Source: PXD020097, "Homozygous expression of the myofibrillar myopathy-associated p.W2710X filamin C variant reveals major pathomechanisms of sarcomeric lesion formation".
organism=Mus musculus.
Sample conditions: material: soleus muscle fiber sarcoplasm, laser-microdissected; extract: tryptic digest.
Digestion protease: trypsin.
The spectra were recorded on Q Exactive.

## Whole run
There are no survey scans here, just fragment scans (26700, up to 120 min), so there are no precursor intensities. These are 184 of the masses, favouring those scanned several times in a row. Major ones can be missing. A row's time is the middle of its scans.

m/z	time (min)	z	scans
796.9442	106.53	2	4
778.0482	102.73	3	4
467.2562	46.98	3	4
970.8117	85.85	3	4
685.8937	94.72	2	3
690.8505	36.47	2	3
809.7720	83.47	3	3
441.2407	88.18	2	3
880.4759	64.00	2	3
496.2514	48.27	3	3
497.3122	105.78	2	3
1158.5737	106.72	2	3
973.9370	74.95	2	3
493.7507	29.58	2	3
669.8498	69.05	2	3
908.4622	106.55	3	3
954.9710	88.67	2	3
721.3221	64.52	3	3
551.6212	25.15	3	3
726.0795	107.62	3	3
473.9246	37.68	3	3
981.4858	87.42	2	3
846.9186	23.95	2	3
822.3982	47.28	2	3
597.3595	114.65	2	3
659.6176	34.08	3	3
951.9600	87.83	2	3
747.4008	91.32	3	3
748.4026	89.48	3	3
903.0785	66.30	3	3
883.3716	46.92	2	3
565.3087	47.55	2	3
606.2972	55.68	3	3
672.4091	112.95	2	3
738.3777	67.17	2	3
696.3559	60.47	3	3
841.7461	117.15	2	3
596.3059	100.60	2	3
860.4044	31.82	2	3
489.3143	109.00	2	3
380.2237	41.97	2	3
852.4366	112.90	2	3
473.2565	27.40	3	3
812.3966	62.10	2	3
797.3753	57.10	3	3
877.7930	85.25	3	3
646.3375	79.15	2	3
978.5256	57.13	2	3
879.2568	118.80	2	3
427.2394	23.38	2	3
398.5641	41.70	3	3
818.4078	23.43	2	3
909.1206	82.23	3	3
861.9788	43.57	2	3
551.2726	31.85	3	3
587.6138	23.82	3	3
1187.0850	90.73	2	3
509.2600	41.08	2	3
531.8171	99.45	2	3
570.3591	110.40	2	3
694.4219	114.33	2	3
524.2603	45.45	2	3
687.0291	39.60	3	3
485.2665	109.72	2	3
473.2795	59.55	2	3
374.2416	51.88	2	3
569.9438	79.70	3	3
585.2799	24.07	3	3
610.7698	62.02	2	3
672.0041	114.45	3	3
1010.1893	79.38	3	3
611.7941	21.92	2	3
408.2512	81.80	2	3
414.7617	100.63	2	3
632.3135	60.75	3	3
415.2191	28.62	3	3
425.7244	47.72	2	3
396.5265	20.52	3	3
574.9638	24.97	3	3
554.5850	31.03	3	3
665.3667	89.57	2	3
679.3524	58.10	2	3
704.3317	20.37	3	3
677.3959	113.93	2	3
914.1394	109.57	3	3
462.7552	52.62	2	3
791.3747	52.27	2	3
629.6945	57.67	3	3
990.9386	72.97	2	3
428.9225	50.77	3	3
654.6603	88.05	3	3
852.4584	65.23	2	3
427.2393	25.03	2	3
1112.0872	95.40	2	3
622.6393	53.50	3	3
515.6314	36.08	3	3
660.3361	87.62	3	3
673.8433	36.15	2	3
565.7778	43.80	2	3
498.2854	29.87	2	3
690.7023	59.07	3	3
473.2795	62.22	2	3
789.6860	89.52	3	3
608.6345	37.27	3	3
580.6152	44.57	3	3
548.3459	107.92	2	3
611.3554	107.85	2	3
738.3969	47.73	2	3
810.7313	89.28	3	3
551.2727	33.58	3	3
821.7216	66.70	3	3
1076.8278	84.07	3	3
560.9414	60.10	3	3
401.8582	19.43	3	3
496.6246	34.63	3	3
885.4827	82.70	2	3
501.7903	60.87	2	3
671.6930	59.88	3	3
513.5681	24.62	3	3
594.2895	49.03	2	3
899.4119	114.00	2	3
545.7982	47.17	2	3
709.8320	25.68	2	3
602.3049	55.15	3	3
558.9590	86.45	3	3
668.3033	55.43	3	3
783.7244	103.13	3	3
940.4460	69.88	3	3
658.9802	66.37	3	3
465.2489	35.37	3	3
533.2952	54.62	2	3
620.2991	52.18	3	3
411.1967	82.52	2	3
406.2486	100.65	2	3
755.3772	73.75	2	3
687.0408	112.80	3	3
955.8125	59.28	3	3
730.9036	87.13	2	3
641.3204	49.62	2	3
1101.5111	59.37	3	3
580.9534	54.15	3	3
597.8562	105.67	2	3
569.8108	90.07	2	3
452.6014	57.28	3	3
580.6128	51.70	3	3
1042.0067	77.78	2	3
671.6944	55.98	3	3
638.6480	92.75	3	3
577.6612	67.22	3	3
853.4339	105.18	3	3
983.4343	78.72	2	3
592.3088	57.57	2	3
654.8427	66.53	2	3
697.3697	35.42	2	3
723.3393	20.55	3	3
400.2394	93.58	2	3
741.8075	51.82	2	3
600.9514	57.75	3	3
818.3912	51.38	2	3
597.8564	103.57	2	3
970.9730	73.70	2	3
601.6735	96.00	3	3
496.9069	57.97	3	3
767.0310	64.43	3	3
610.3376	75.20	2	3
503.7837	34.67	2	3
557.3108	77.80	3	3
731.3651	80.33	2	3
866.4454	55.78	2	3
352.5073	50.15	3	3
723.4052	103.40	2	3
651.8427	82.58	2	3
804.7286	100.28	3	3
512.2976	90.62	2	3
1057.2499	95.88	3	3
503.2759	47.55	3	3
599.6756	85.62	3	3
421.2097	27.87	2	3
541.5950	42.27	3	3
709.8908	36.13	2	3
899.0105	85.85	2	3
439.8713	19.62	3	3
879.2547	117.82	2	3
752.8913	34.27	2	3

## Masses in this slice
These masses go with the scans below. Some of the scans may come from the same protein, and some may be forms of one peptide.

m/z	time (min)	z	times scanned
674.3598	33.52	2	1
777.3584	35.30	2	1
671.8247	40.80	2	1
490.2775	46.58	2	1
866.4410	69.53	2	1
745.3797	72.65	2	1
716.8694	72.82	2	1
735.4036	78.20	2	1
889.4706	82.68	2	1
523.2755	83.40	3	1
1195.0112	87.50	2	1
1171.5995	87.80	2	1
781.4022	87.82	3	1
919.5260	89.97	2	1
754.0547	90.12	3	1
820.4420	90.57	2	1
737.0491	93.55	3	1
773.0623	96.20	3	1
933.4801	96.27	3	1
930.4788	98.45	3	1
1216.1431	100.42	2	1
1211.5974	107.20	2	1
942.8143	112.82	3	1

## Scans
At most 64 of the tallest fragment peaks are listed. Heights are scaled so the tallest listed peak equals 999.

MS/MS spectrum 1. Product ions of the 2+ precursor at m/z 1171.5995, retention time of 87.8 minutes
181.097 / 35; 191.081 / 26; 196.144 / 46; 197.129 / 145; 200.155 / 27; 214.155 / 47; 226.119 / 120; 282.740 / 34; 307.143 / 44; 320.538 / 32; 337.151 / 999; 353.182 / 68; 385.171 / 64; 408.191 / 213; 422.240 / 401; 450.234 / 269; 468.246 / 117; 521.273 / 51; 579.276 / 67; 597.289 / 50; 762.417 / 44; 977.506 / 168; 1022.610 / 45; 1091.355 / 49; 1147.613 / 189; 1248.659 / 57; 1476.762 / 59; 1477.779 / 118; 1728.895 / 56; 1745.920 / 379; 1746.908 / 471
Ranking:
1) EPQIEPTADLTGITNQLITC[+57.0215]K (0.99)
Protein: Titin (Ttn, A2ASS6)
Annotated peaks: int(PQ) = 226.119, y2 = 307.143, b3-H2O = 337.151, int(PTAD) = 385.171, y3 = 408.191, b4-H2O = 450.234, b4 = 468.246, y4 = 521.273, b5-H2O = 579.276, b5 = 597.289, y6 = 762.417, y8 = 977.506, y10 = 1147.613, y11 = 1248.659, y13 = 1476.762, y16-NH3 = 1728.895, y16 = 1745.920

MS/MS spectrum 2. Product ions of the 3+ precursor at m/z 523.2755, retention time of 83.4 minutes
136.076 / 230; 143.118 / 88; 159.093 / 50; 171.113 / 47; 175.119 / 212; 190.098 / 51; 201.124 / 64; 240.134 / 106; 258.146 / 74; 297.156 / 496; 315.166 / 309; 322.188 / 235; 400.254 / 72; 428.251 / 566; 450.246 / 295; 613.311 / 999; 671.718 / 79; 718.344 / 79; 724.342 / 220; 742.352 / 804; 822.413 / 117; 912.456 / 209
Ranking:
1) [+57.0215]-VTGLVEGLEYQFR (0.75)
Protein: Titin (Ttn, A2ASS6), if the peptide is right
Annotated peaks: immonium Y = 136.076, int(GL-CO) = 143.118, int(GL) = 171.113, y1 = 175.119, b2-H2O = 240.134, b2 = 258.146, b3-H2O = 297.156, b3 = 315.166, y2 = 322.188, a4 = 400.254, b4 = 428.251, y3 = 450.246, y4 = 613.311, y5-H2O = 724.342, y5 = 742.352, y7 = 912.456

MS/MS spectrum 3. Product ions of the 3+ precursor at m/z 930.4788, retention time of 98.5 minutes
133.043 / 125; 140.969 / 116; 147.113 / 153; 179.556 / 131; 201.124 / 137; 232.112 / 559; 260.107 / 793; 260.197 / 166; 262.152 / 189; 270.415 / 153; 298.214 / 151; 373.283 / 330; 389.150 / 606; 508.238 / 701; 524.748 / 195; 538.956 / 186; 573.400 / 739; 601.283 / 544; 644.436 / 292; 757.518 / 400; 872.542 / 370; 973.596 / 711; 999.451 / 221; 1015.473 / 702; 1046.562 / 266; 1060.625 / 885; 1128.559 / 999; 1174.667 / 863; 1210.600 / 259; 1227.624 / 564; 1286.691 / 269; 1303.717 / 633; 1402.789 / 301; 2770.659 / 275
Ranking:
1) DDKELQTNALVC[+57.0215]VENSTDLASILIK (0.99)
Protein: Titin (Ttn, A2ASS6)
Annotated peaks: immonium C(cam) = 133.043, y1 = 147.113, int(SI) = 201.124, int(VC[+57.0215]-CO) = 232.112, int(VC[+57.0215]) = 260.107, y2 = 260.197, y3 = 373.283, int(C[+57.0215]VE) = 389.150, b9++ = 508.238, y5 = 573.400, b5 = 601.283, y6 = 644.436, y7 = 757.518, y8 = 872.542, y9 = 973.596, b9 = 1015.473, y10 = 1060.625, b10 = 1128.559, y11 = 1174.667, b11-NH3 = 1210.600, b11 = 1227.624, y12-NH3 = 1286.691, y12 = 1303.717, y13 = 1402.789

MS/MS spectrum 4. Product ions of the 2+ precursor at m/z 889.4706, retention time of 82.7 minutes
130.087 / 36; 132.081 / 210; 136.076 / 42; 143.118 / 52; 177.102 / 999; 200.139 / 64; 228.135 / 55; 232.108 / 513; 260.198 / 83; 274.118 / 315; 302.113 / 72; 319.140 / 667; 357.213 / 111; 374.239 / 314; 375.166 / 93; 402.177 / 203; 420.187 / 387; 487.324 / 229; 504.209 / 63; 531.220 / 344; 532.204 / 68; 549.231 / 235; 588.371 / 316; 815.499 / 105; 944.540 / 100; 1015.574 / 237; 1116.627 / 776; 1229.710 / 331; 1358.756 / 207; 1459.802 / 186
Ranking:
1) [+57.0215]-FNTEITAENLTINLK (0.60)
Protein: Titin (Ttn, A2ASS6), if the peptide is right
Annotated peaks: y1-NH3 = 130.087, a1 = 177.102, int(NL-CO) = 200.139, int(NL) = 228.135, y2 = 260.198, b2-NH3 = 302.113, b2 = 319.140, y3-NH3 = 357.213, y3 = 374.239, b3-H2O = 402.177, b3 = 420.187, y4 = 487.324, b4-H2O = 531.220, b4-NH3 = 532.204, b4 = 549.231, y5 = 588.371, y7 = 815.499, y8 = 944.540, y9 = 1015.574, y10 = 1116.627, y11 = 1229.710, y12 = 1358.756, y13 = 1459.802

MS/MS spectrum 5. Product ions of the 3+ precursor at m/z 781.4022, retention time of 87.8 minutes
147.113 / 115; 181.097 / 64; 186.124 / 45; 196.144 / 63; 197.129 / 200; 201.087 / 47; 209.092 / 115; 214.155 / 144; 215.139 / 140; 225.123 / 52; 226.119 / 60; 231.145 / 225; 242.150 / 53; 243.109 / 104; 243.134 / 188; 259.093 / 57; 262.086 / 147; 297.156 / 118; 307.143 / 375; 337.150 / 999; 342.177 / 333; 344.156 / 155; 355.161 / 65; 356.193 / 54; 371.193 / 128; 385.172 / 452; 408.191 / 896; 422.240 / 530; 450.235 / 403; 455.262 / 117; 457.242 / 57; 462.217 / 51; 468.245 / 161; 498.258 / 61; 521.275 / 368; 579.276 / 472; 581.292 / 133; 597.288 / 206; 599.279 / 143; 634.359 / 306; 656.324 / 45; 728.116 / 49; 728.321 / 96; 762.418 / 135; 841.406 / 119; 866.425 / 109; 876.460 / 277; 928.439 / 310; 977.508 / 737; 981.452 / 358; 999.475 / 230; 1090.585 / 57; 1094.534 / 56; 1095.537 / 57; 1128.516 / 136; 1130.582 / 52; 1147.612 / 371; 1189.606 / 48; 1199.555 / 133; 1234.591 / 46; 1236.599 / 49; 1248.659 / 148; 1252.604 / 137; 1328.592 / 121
Same neutral mass as scan 1, at another charge and at about the same time. Recurring here: scan 1's b5, y2, y3, y4, y6, y8, y10 and y11.
Ranking:
1) EPQIEPTADLTGITNQLITC[+57.0215]K (0.99)
Protein: Titin (Ttn, A2ASS6)
Annotated peaks: y1 = 147.113, int(LT-H2O) = 197.129, b2-H2O = 209.092, int(QI-CO) = 214.155, int(LT) = 215.139, int(IE-H2O) = 225.123, int(PQ) = 226.119, int(QI) = 242.150, int(NQ) = 243.109, int(IE) = 243.134, int(TC[+57.0215]) = 262.086, y2 = 307.143, b3-H2O = 337.150, int(TNQ) = 344.156, b3 = 355.161, int(NQL) = 356.193, int(QIE) = 371.193, int(PTAD) = 385.172, y3 = 408.191, b4-H2O = 450.235, int(ITNQ) = 457.242, b4 = 468.245, int(PTADL) = 498.258, y4 = 521.275, b5-H2O = 579.276, b5 = 597.288, y5 = 634.359, y6 = 762.418, b8 = 866.425, y7 = 876.460, y8 = 977.508, b9 = 981.452, y9 = 1090.585, b10 = 1094.534, b10 isotope = 1095.537, y10-NH3 = 1130.582, y10 = 1147.612, b12-H2O = 1234.591, y11 = 1248.659, b12 = 1252.604

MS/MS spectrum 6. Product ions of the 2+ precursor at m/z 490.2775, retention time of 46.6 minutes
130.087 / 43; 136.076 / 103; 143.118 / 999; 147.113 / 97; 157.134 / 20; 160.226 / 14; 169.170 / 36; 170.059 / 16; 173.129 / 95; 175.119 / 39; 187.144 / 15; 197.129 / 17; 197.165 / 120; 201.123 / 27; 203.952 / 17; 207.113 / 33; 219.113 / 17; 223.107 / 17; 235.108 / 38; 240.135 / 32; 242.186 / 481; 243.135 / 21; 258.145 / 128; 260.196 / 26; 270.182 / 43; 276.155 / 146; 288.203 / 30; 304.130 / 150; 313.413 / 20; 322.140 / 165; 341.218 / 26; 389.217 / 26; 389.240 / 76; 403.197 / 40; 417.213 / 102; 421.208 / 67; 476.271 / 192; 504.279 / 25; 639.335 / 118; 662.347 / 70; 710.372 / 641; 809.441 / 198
Ranking:
1) [+57.0215]-IVAYSIEK (0.90)
Protein: Titin (Ttn, A2ASS6)
Annotated peaks: y1-NH3 = 130.087, immonium Y = 136.076, a1 = 143.118, y1 = 147.113, int(SI-CO) = 173.129, int(SI) = 201.123, int(AY-CO) = 207.113, int(AY) = 235.108, a2 = 242.186, int(IE) = 243.135, y2-H2O = 258.145, b2 = 270.182, y2 = 276.155, int(AYS-H2O) = 304.130, int(AYS) = 322.140, b3 = 341.218, y3 = 389.240, int(VAYS) = 421.208, y4 = 476.271, b4 = 504.279, y5 = 639.335, y6 = 710.372, y7 = 809.441

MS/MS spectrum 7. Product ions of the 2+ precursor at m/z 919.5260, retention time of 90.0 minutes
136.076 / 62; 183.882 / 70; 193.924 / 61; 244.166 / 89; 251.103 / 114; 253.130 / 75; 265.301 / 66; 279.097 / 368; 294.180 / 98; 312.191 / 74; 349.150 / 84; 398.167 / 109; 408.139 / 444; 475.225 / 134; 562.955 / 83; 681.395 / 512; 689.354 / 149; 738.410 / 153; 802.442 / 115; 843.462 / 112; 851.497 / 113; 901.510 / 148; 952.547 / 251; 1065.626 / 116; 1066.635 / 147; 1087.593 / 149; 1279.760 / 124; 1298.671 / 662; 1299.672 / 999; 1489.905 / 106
Ranking:
1) NSFPITIITLGPPSK[+27.9949]PK (0.65)
2) NSFPITIITLGPPS[+27.9949]KPK (0.25)
Localization is not certain.
Protein: Titin (Ttn, A2ASS6)
Annotated peaks for the leading candidate: y2 = 244.166, int(PIT-H2O) = 294.180, int(PIT) = 312.191, b3 = 349.150, y6 = 681.395, y7 = 738.410, y8 = 851.497, y9 = 952.547, y10 = 1065.626, y10 isotope = 1066.635, y12 = 1279.760, y14 = 1489.905

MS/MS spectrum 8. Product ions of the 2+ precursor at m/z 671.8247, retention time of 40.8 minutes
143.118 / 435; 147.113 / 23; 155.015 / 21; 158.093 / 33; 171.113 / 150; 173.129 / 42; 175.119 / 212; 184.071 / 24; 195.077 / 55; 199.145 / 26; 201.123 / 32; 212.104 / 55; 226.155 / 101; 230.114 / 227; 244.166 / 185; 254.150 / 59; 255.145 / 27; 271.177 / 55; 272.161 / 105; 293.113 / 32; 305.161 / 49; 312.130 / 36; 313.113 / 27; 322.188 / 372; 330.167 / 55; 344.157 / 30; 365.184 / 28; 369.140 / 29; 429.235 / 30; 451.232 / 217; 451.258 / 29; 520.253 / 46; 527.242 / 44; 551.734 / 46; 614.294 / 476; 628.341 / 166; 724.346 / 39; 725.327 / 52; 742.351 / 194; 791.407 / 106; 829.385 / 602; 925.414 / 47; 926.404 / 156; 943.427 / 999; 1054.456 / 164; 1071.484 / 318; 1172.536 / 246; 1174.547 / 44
Ranking:
1) GLTQNSQYEFR (0.99)
Protein: Titin (Ttn, A2ASS6)
Annotated peaks: a2 = 143.118, y1-NH3 = 158.093, b2 = 171.113, y1 = 175.119, int(TQ-H2O) = 212.104, int(TQ) = 230.114, a3 = 244.166, b3-H2O = 254.150, b3 = 272.161, int(YE) = 293.113, y2-NH3 = 305.161, y2 = 322.188, int(TQN) = 344.157, y3 = 451.232, y8-H2O++ = 527.242, y4 = 614.294, y5-H2O = 724.346, y5-NH3 = 725.327, y5 = 742.351, y6 = 829.385, y7-H2O = 925.414, y7-NH3 = 926.404, y7 = 943.427, y8-NH3 = 1054.456, y8 = 1071.484, y9 = 1172.536

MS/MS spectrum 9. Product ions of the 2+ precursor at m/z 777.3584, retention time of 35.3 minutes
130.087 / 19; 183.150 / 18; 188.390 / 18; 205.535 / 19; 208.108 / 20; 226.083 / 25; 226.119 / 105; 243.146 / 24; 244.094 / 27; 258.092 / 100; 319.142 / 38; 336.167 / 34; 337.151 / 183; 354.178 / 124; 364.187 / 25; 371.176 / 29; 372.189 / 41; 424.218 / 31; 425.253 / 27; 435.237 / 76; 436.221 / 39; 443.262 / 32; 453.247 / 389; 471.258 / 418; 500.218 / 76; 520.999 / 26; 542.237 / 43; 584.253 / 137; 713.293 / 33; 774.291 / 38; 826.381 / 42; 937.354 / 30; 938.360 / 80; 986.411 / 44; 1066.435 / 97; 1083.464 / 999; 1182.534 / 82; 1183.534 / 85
Ranking:
1) ENKVPC[+57.0215]LEC[+57.0215]NYK (0.99)
Protein: Titin (Ttn, A2ASS6)
Annotated peaks: y1-NH3 = 130.087, b2-H2O = 226.083, int(NK) = 243.146, b2 = 244.094, int(PC[+57.0215]) = 258.092, b3-H2O = 354.178, int(PC[+57.0215]L) = 371.176, b3 = 372.189, y3 = 424.218, a4 = 443.262, b4-H2O = 453.247, b4 = 471.258, int(PC[+57.0215]LE) = 500.218, y8++ = 542.237, y4 = 584.253, y5 = 713.293, int(PC[+57.0215]LEC[+57.0215]N) = 774.291, y6 = 826.381, y7 = 986.411, y8-NH3 = 1066.435, y8 = 1083.464, y9 = 1182.534, y9 isotope = 1183.534

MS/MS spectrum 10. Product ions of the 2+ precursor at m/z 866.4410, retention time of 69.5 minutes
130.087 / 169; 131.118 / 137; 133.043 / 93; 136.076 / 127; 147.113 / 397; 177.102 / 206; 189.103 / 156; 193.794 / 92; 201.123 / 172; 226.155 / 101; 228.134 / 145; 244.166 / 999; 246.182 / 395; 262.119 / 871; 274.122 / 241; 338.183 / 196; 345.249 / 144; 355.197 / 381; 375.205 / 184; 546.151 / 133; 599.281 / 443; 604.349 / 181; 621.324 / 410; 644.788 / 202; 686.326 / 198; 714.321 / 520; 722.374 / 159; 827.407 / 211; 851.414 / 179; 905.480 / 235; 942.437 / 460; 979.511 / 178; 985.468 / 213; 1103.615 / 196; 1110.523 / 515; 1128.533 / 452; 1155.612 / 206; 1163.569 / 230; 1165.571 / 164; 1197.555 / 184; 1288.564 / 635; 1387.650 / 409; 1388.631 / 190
Ranking:
1) [+57.0215]-FGISDHIDSVC[+57.0215]VVVK (0.70)
Protein: Titin (Ttn, A2ASS6), if the peptide is right
Annotated peaks: y1-NH3 = 130.087, immonium C(cam) = 133.043, y1 = 147.113, a1 = 177.102, int(IS) = 201.123, y2 = 246.182, b2 = 262.119, y3 = 345.249, b3 = 375.205, y5 = 604.349, b11++ = 644.788, a6 = 686.326, b6 = 714.321, b7 = 827.407, y8 = 905.480, b8 = 942.437, b10-H2O = 1110.523, b10 = 1128.533, y10 = 1155.612, b11 = 1288.564

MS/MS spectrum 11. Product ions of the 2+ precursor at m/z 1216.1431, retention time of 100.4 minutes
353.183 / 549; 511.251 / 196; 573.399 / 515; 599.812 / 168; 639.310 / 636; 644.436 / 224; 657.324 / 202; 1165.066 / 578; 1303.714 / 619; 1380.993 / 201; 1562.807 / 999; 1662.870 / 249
Relative to scan 3, the neutral mass is about 358.14 Da lighter. Recurring here: that scan's y5, y6 and y12. Shifted by that mass: that scan's b9 to 657.324 (b6 here).
Ranking:
1) ELQTNALVC[+57.0215]VENSTDLASILIK (0.60)
Protein: Titin (Ttn, A2ASS6), if the peptide is right
Annotated peaks: b3-H2O = 353.183, y5 = 573.399, b6-H2O = 639.310, y6 = 644.436, b6 = 657.324, y12 = 1303.714, y14 = 1562.807

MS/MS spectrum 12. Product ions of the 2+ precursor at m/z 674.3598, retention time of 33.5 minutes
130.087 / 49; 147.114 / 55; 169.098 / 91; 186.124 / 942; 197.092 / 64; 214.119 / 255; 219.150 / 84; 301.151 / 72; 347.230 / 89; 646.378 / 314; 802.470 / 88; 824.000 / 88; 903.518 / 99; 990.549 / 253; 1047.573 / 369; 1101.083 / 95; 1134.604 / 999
Ranking:
1) NVSGSTK[+27.9949]AEVTVK (0.90)
Protein: Titin (Ttn, A2ASS6)
Annotated peaks: y1-NH3 = 130.087, y1 = 147.114, a2 = 186.124, b2-NH3 = 197.092, b2 = 214.119, b3 = 301.151, y3 = 347.230, y6 = 646.378, y7 = 802.470, y8 = 903.518, y9 = 990.549, y10 = 1047.573, y11 = 1134.604

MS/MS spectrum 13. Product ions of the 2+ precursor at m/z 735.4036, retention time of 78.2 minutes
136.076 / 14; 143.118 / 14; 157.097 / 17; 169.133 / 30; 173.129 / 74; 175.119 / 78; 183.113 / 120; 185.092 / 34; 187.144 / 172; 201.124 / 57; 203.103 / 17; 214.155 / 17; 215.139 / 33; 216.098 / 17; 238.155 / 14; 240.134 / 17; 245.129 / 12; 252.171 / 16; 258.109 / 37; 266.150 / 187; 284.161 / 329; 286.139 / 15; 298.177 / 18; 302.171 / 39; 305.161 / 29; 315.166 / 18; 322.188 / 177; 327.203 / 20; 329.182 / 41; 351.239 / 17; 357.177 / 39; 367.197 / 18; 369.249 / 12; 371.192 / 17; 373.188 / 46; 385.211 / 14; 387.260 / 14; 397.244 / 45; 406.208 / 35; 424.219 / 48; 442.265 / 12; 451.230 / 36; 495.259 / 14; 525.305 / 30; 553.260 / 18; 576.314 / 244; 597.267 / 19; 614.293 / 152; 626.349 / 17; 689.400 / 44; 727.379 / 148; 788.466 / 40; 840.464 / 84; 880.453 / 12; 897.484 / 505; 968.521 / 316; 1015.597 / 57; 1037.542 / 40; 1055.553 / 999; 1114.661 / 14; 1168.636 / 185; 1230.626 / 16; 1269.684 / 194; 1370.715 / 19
Ranking:
1) VTTISAGLIYEFR (0.99)
Protein: Titin (Ttn, A2ASS6)
Annotated peaks: immonium Y = 136.076, a2 = 173.129, y1 = 175.119, b2-H2O = 183.113, int(TT-H2O) = 185.092, int(TI-CO) = 187.144, b2 = 201.124, int(TT) = 203.103, int(TI) = 215.139, int(SAG) = 216.098, b3-H2O = 284.161, b3 = 302.171, y2-NH3 = 305.161, y2 = 322.188, int(ISAG) = 329.182, b4-H2O = 397.244, y3 = 451.230, y10-NH3++ = 576.314, y4-NH3 = 597.267, y4 = 614.293, y5 = 727.379, y6 = 840.464, y7-NH3 = 880.453, y7 = 897.484, y8 = 968.521, y9-H2O = 1037.542, y9 = 1055.553, y10 = 1168.636, y11 = 1269.684

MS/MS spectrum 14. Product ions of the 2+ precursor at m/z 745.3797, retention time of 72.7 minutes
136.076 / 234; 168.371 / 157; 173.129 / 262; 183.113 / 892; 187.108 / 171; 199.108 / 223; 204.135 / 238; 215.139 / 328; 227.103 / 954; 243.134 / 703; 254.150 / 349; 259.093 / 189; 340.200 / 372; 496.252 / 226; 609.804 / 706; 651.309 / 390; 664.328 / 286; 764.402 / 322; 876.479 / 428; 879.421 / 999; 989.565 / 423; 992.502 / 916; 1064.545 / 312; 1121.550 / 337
Ranking:
1) LSAPELDIDANFK[+57.0215] (0.70)
Protein: Titin (Ttn, A2ASS6), if the peptide is right
Annotated peaks: a2 = 173.129, b2-H2O = 183.113, y1-NH3 = 187.108, int(PE-CO) = 199.108, y1 = 204.135, int(EL-CO) = 215.139, int(PE) = 227.103, int(EL) = 243.134, b3-H2O = 254.150, y10++ = 609.804, y5 = 651.309, y6 = 764.402, y7 = 879.421, y8 = 992.502, y9 = 1121.550

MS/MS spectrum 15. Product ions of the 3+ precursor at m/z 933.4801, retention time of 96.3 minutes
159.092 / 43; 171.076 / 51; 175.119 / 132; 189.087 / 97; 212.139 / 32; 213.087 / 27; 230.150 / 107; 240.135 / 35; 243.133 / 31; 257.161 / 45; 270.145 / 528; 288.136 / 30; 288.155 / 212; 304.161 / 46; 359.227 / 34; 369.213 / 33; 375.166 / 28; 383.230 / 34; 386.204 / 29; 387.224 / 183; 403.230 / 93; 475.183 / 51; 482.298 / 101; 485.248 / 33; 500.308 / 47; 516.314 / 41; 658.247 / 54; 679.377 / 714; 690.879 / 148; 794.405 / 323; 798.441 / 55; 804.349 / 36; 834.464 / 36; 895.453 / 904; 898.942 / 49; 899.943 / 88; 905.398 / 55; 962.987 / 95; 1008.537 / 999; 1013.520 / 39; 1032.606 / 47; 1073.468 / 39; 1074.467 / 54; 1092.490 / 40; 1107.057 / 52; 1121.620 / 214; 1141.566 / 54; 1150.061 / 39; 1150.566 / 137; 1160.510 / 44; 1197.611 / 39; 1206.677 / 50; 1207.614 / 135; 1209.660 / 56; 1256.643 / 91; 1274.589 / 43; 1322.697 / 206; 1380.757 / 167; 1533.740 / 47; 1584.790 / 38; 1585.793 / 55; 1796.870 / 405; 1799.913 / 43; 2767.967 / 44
Ranking:
1) TSVVLSWTKPDFDGGSIITDYLVER (0.99)
Protein: Titin (Ttn, A2ASS6)
Annotated peaks: immonium W = 159.092, b2-H2O = 171.076, y1 = 175.119, b2 = 189.087, int(TK-H2O) = 212.139, int(PD) = 213.087, int(TK) = 230.150, b3-H2O = 270.145, int(WT) = 288.136, b3 = 288.155, y2 = 304.161, a4 = 359.227, b4-H2O = 369.213, int(SWT) = 375.166, y3-NH3 = 386.204, b4 = 387.224, y3 = 403.230, int(PDFD) = 475.183, b5-H2O = 482.298, b5 = 500.308, y4 = 516.314, y5 = 679.377, y6 = 794.405, y7 = 895.453, y16++ = 898.942, y17++ = 962.987, y8 = 1008.537, y9 = 1121.620, y20++ = 1150.061, b11-NH3 = 1197.611, y12 = 1322.697, y14 = 1584.790, y14 isotope = 1585.793, y16 = 1796.870

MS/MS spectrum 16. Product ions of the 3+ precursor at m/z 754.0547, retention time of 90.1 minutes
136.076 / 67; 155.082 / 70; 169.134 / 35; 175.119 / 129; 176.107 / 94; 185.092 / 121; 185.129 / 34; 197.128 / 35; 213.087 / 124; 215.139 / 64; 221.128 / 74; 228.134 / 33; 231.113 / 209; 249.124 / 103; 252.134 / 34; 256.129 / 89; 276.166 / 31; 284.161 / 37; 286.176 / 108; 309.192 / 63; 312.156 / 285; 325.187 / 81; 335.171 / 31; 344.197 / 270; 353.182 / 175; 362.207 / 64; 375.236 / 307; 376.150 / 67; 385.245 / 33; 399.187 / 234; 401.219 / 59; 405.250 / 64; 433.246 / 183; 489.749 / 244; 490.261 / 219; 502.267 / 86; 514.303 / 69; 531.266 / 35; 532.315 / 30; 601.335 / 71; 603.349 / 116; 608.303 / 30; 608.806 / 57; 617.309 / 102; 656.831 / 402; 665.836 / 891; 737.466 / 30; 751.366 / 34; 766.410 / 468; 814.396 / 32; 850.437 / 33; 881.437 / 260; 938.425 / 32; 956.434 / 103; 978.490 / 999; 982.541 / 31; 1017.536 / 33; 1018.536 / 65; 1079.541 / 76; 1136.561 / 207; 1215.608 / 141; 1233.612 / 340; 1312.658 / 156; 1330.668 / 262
Ranking:
1) FTLAVSPVDPPGTPDYIDVTR (0.99)
Protein: Titin (Ttn, A2ASS6)
Annotated peaks: immonium Y = 136.076, int(PG) = 155.082, int(PV-CO) = 169.134, y1 = 175.119, int(SP) = 185.092, int(LA) = 185.129, int(PV) = 197.128, int(DP) = 213.087, int(TL) = 215.139, a2 = 221.128, b2-H2O = 231.113, b2 = 249.124, int(PPG) = 252.134, int(PGT) = 256.129, y2 = 276.166, int(VSP) = 284.161, int(TLA) = 286.176, int(PVD) = 312.156, b3-H2O = 344.197, int(PPGT) = 353.182, b3 = 362.207, y3 = 375.236, int(PDY) = 376.150, int(TLAV) = 385.245, int(SPVD) = 399.187, a4 = 405.250, b4 = 433.246, y8++ = 489.749, y4 = 490.261, b5-H2O = 514.303, y9-H2O++ = 531.266, b5 = 532.315, b6-H2O = 601.335, y5 = 603.349, y11-H2O++ = 608.303, y11++ = 617.309, y12-H2O++ = 656.831, y12++ = 665.836, y6 = 766.410, y7 = 881.437, y8 = 978.490, y9 = 1079.541, y10 = 1136.561, y11-H2O = 1215.608, y11 = 1233.612, y12-H2O = 1312.658, y12 = 1330.668

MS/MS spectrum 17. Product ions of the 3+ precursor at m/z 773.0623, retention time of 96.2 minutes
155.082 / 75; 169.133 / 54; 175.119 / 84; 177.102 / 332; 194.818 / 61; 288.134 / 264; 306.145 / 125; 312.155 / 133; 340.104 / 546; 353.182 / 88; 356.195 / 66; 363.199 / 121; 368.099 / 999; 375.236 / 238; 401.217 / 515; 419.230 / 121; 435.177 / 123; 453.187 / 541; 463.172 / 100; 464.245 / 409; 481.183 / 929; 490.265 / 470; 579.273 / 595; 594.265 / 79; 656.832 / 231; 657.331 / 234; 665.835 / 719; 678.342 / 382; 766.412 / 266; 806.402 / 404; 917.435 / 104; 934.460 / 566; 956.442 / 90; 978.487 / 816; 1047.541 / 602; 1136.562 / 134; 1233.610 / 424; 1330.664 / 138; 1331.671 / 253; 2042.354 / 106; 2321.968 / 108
Against scan 16, this peptide measures about 57.02 Da heavier. Recurring here: scan 16's y1, y3, y6, y8, y10, y11, y12 and y12++. Shifted by that mass: scan 16's b2 to 306.145, b3 to 419.230, b4 to 490.265.
Ranking:
1) [+57.0215]-FTLAVSPVDPPGTPDYIDVTR (0.65)
Protein: Titin (Ttn, A2ASS6), if the peptide is right
Annotated peaks: int(PG) = 155.082, y1 = 175.119, a1 = 177.102, b2-H2O = 288.134, b2 = 306.145, int(PVD) = 312.155, int(PPGT) = 353.182, y3 = 375.236, b3-H2O = 401.217, b3 = 419.230, b4 = 490.265, y12-H2O++ = 656.832, y12-H2O++ isotope = 657.331, y12++ = 665.835, y6 = 766.412, y8 = 978.487, y10 = 1136.562, y11 = 1233.610, y12 = 1330.664

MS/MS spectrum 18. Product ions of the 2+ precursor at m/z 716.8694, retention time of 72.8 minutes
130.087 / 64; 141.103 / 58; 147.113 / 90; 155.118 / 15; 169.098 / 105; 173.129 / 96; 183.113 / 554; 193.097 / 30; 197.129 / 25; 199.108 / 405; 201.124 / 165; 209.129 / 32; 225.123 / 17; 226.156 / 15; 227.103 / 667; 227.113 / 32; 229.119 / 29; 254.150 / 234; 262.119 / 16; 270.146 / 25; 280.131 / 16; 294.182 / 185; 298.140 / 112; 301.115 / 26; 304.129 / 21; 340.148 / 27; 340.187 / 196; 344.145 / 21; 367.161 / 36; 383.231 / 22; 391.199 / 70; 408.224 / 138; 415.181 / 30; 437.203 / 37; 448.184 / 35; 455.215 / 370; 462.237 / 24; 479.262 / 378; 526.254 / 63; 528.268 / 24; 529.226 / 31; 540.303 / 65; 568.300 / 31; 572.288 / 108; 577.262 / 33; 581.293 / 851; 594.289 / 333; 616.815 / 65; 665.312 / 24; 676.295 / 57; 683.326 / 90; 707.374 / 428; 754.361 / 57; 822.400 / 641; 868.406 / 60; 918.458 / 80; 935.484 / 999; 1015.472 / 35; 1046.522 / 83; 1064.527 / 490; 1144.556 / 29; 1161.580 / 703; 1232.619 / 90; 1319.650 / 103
Ranking:
1) LSAPELDIDANFK (0.99)
Protein: Titin (Ttn, A2ASS6)
Annotated peaks: y1-NH3 = 130.087, int(AP-CO) = 141.103, y1 = 147.113, int(AP) = 169.098, a2 = 173.129, b2-H2O = 183.113, int(PE-CO) = 199.108, b2 = 201.124, int(PE) = 227.103, int(LD) = 229.119, b3-H2O = 254.150, int(NF) = 262.119, int(APE-H2O) = 280.131, y2 = 294.182, int(APE) = 298.140, int(DAN) = 301.115, int(PEL) = 340.187, int(DID) = 344.145, y3-NH3 = 391.199, y3 = 408.224, int(DIDA) = 415.181, int(DANF) = 448.184, int(PELD) = 455.215, y4-NH3 = 462.237, y4 = 479.262, int(PELDI) = 568.300, y10-H2O++ = 572.288, y5-NH3 = 577.262, y10++ = 581.293, y5 = 594.289, y11++ = 616.815, int(PELDID) = 683.326, y6 = 707.374, y7 = 822.400, y8-NH3 = 918.458, y8 = 935.484, y9-H2O = 1046.522, y9 = 1064.527, y10-NH3 = 1144.556, y10 = 1161.580, y11 = 1232.619, y12 = 1319.650

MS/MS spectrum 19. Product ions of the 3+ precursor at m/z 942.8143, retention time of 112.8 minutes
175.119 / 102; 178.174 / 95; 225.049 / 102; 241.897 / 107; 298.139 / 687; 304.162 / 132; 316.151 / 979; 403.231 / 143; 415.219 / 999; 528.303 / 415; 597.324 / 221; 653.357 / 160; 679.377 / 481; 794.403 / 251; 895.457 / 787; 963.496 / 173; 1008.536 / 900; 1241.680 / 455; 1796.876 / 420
Ranking:
1) [+27.9949]-TSVVLSWTKPDFDGGSIITDYLVER (0.40)
Protein: Titin (Ttn, A2ASS6), if the peptide is right
Annotated peaks: y1 = 175.119, b3-H2O = 298.139, y2 = 304.162, b3 = 316.151, y3 = 403.231, b4 = 415.219, b5 = 528.303, b6-H2O = 597.324, y5 = 679.377, y6 = 794.403, y7 = 895.457, y8 = 1008.536, y16 = 1796.876

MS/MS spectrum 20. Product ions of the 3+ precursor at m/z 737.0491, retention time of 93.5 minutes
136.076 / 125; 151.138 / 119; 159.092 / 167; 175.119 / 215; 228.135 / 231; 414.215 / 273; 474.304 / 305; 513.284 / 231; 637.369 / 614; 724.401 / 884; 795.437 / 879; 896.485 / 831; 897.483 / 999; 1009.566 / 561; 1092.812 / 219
Ranking:
1) LNWVIVEGEC[+57.0215]LTASYVVTR (0.99)
Protein: Titin (Ttn, A2ASS6)
Annotated peaks: immonium Y = 136.076, immonium W = 159.092, y1 = 175.119, b2 = 228.135, b3 = 414.215, y4 = 474.304, b4 = 513.284, y5 = 637.369, y6 = 724.401, y7 = 795.437, y8 = 896.485, y9 = 1009.566

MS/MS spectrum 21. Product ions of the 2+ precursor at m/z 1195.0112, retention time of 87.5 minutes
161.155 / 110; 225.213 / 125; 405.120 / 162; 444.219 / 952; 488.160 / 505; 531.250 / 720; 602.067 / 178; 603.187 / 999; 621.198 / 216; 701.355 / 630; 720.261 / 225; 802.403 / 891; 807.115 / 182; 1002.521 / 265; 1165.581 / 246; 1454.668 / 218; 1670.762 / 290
Ranking:
1) C[+57.0215]N[-17.0265]FTDVSEC[+57.0215]QYTVTGLSPGDR (0.40)
Protein: Titin (Ttn, A2ASS6), if the peptide is right
Annotated peaks: b3 = 405.120, y4 = 444.219, b4-H2O = 488.160, y5 = 531.250, b5-H2O = 603.187, b5 = 621.198, y7 = 701.355, b6 = 720.261, y8 = 802.403, y10 = 1002.521, y11 = 1165.581

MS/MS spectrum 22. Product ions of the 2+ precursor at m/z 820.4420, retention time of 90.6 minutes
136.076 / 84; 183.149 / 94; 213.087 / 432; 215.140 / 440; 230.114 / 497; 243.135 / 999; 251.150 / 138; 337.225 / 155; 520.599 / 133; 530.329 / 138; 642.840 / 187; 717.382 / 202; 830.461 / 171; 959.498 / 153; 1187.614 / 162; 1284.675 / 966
Ranking:
1) LEIPDLELADDLK[+27.9949]K (0.35)
Protein: Titin (Ttn, A2ASS6), if the peptide is right
Annotated peaks: int(PD) = 213.087, a2 = 215.140, b2 = 243.135, y11++ = 642.840, y6 = 717.382, y7 = 830.461, y8 = 959.498, y10 = 1187.614, y11 = 1284.675

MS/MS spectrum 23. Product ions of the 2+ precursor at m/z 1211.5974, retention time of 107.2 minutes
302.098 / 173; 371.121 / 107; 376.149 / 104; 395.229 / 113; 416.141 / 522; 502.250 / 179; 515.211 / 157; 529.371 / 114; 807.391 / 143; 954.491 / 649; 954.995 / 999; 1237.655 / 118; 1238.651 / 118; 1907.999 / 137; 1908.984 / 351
Ranking:
1) [+57.0215]-DENVPPTVEFGPEYFDGLVIK (0.35)
Protein: Titin (Ttn, A2ASS6), if the peptide is right
Annotated peaks: b2 = 302.098, int(VPPT) = 395.229, b3 = 416.141, b4 = 515.211, y5 = 529.371, y17++ = 954.491, y17++ isotope = 954.995, y11 = 1237.655, y11 isotope = 1238.651, y17 = 1907.999

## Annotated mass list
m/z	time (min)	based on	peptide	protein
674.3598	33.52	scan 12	NVSGSTK[+27.9949]AEVTVK	Ttn
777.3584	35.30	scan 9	ENKVPC[+57.0215]LEC[+57.0215]NYK	Ttn
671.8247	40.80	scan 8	GLTQNSQYEFR	Ttn
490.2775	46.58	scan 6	[+57.0215]-IVAYSIEK	Ttn
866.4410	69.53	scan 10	[+57.0215]-FGISDHIDSVC[+57.0215]VVVK (uncertain)	Ttn, if the peptide is right
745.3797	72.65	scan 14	LSAPELDIDANFK[+57.0215] (uncertain)	Ttn, if the peptide is right
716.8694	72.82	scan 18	LSAPELDIDANFK	Ttn
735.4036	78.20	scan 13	VTTISAGLIYEFR	Ttn
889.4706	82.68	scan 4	[+57.0215]-FNTEITAENLTINLK (uncertain)	Ttn, if the peptide is right
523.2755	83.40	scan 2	[+57.0215]-VTGLVEGLEYQFR (uncertain)	Ttn, if the peptide is right
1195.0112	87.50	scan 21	C[+57.0215]N[-17.0265]FTDVSEC[+57.0215]QYTVTGLSPGDR (only a guess)	Ttn, if the peptide is right
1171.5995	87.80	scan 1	EPQIEPTADLTGITNQLITC[+57.0215]K	Ttn
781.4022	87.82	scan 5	EPQIEPTADLTGITNQLITC[+57.0215]K	Ttn
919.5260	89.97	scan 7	NSFPITIITLGPPSK[+27.9949]PK (site uncertain)	Ttn
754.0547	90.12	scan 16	FTLAVSPVDPPGTPDYIDVTR	Ttn
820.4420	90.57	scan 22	LEIPDLELADDLK[+27.9949]K (only a guess)	Ttn, if the peptide is right
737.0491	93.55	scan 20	LNWVIVEGEC[+57.0215]LTASYVVTR	Ttn
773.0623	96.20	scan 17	[+57.0215]-FTLAVSPVDPPGTPDYIDVTR (uncertain)	Ttn, if the peptide is right
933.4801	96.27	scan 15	TSVVLSWTKPDFDGGSIITDYLVER	Ttn
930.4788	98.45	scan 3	DDKELQTNALVC[+57.0215]VENSTDLASILIK	Ttn
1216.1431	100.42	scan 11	ELQTNALVC[+57.0215]VENSTDLASILIK (uncertain)	Ttn, if the peptide is right
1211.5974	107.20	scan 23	[+57.0215]-DENVPPTVEFGPEYFDGLVIK (only a guess)	Ttn, if the peptide is right
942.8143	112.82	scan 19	[+27.9949]-TSVVLSWTKPDFDGGSIITDYLVER (only a guess)	Ttn, if the peptide is right

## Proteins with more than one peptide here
- Scans 1, 3, 5, 6, 7, 8, 9, 12, 13, 15, 16, 18 and 20: 12 peptides of Titin (Ttn, A2ASS6). These scans cover residues 28520-28532, 28620-28630, 28698-28722, 29266-29290, 29434-29450, 29637-29657, 29675-29682, 29824-29836, 30141-30153, 30429-30449, 30679-30690 and 30974-30992 of its 35213 residues. Scans 2, 4, 10, 11, 14, 17, 19, 21, 22 and 23 may belong here too.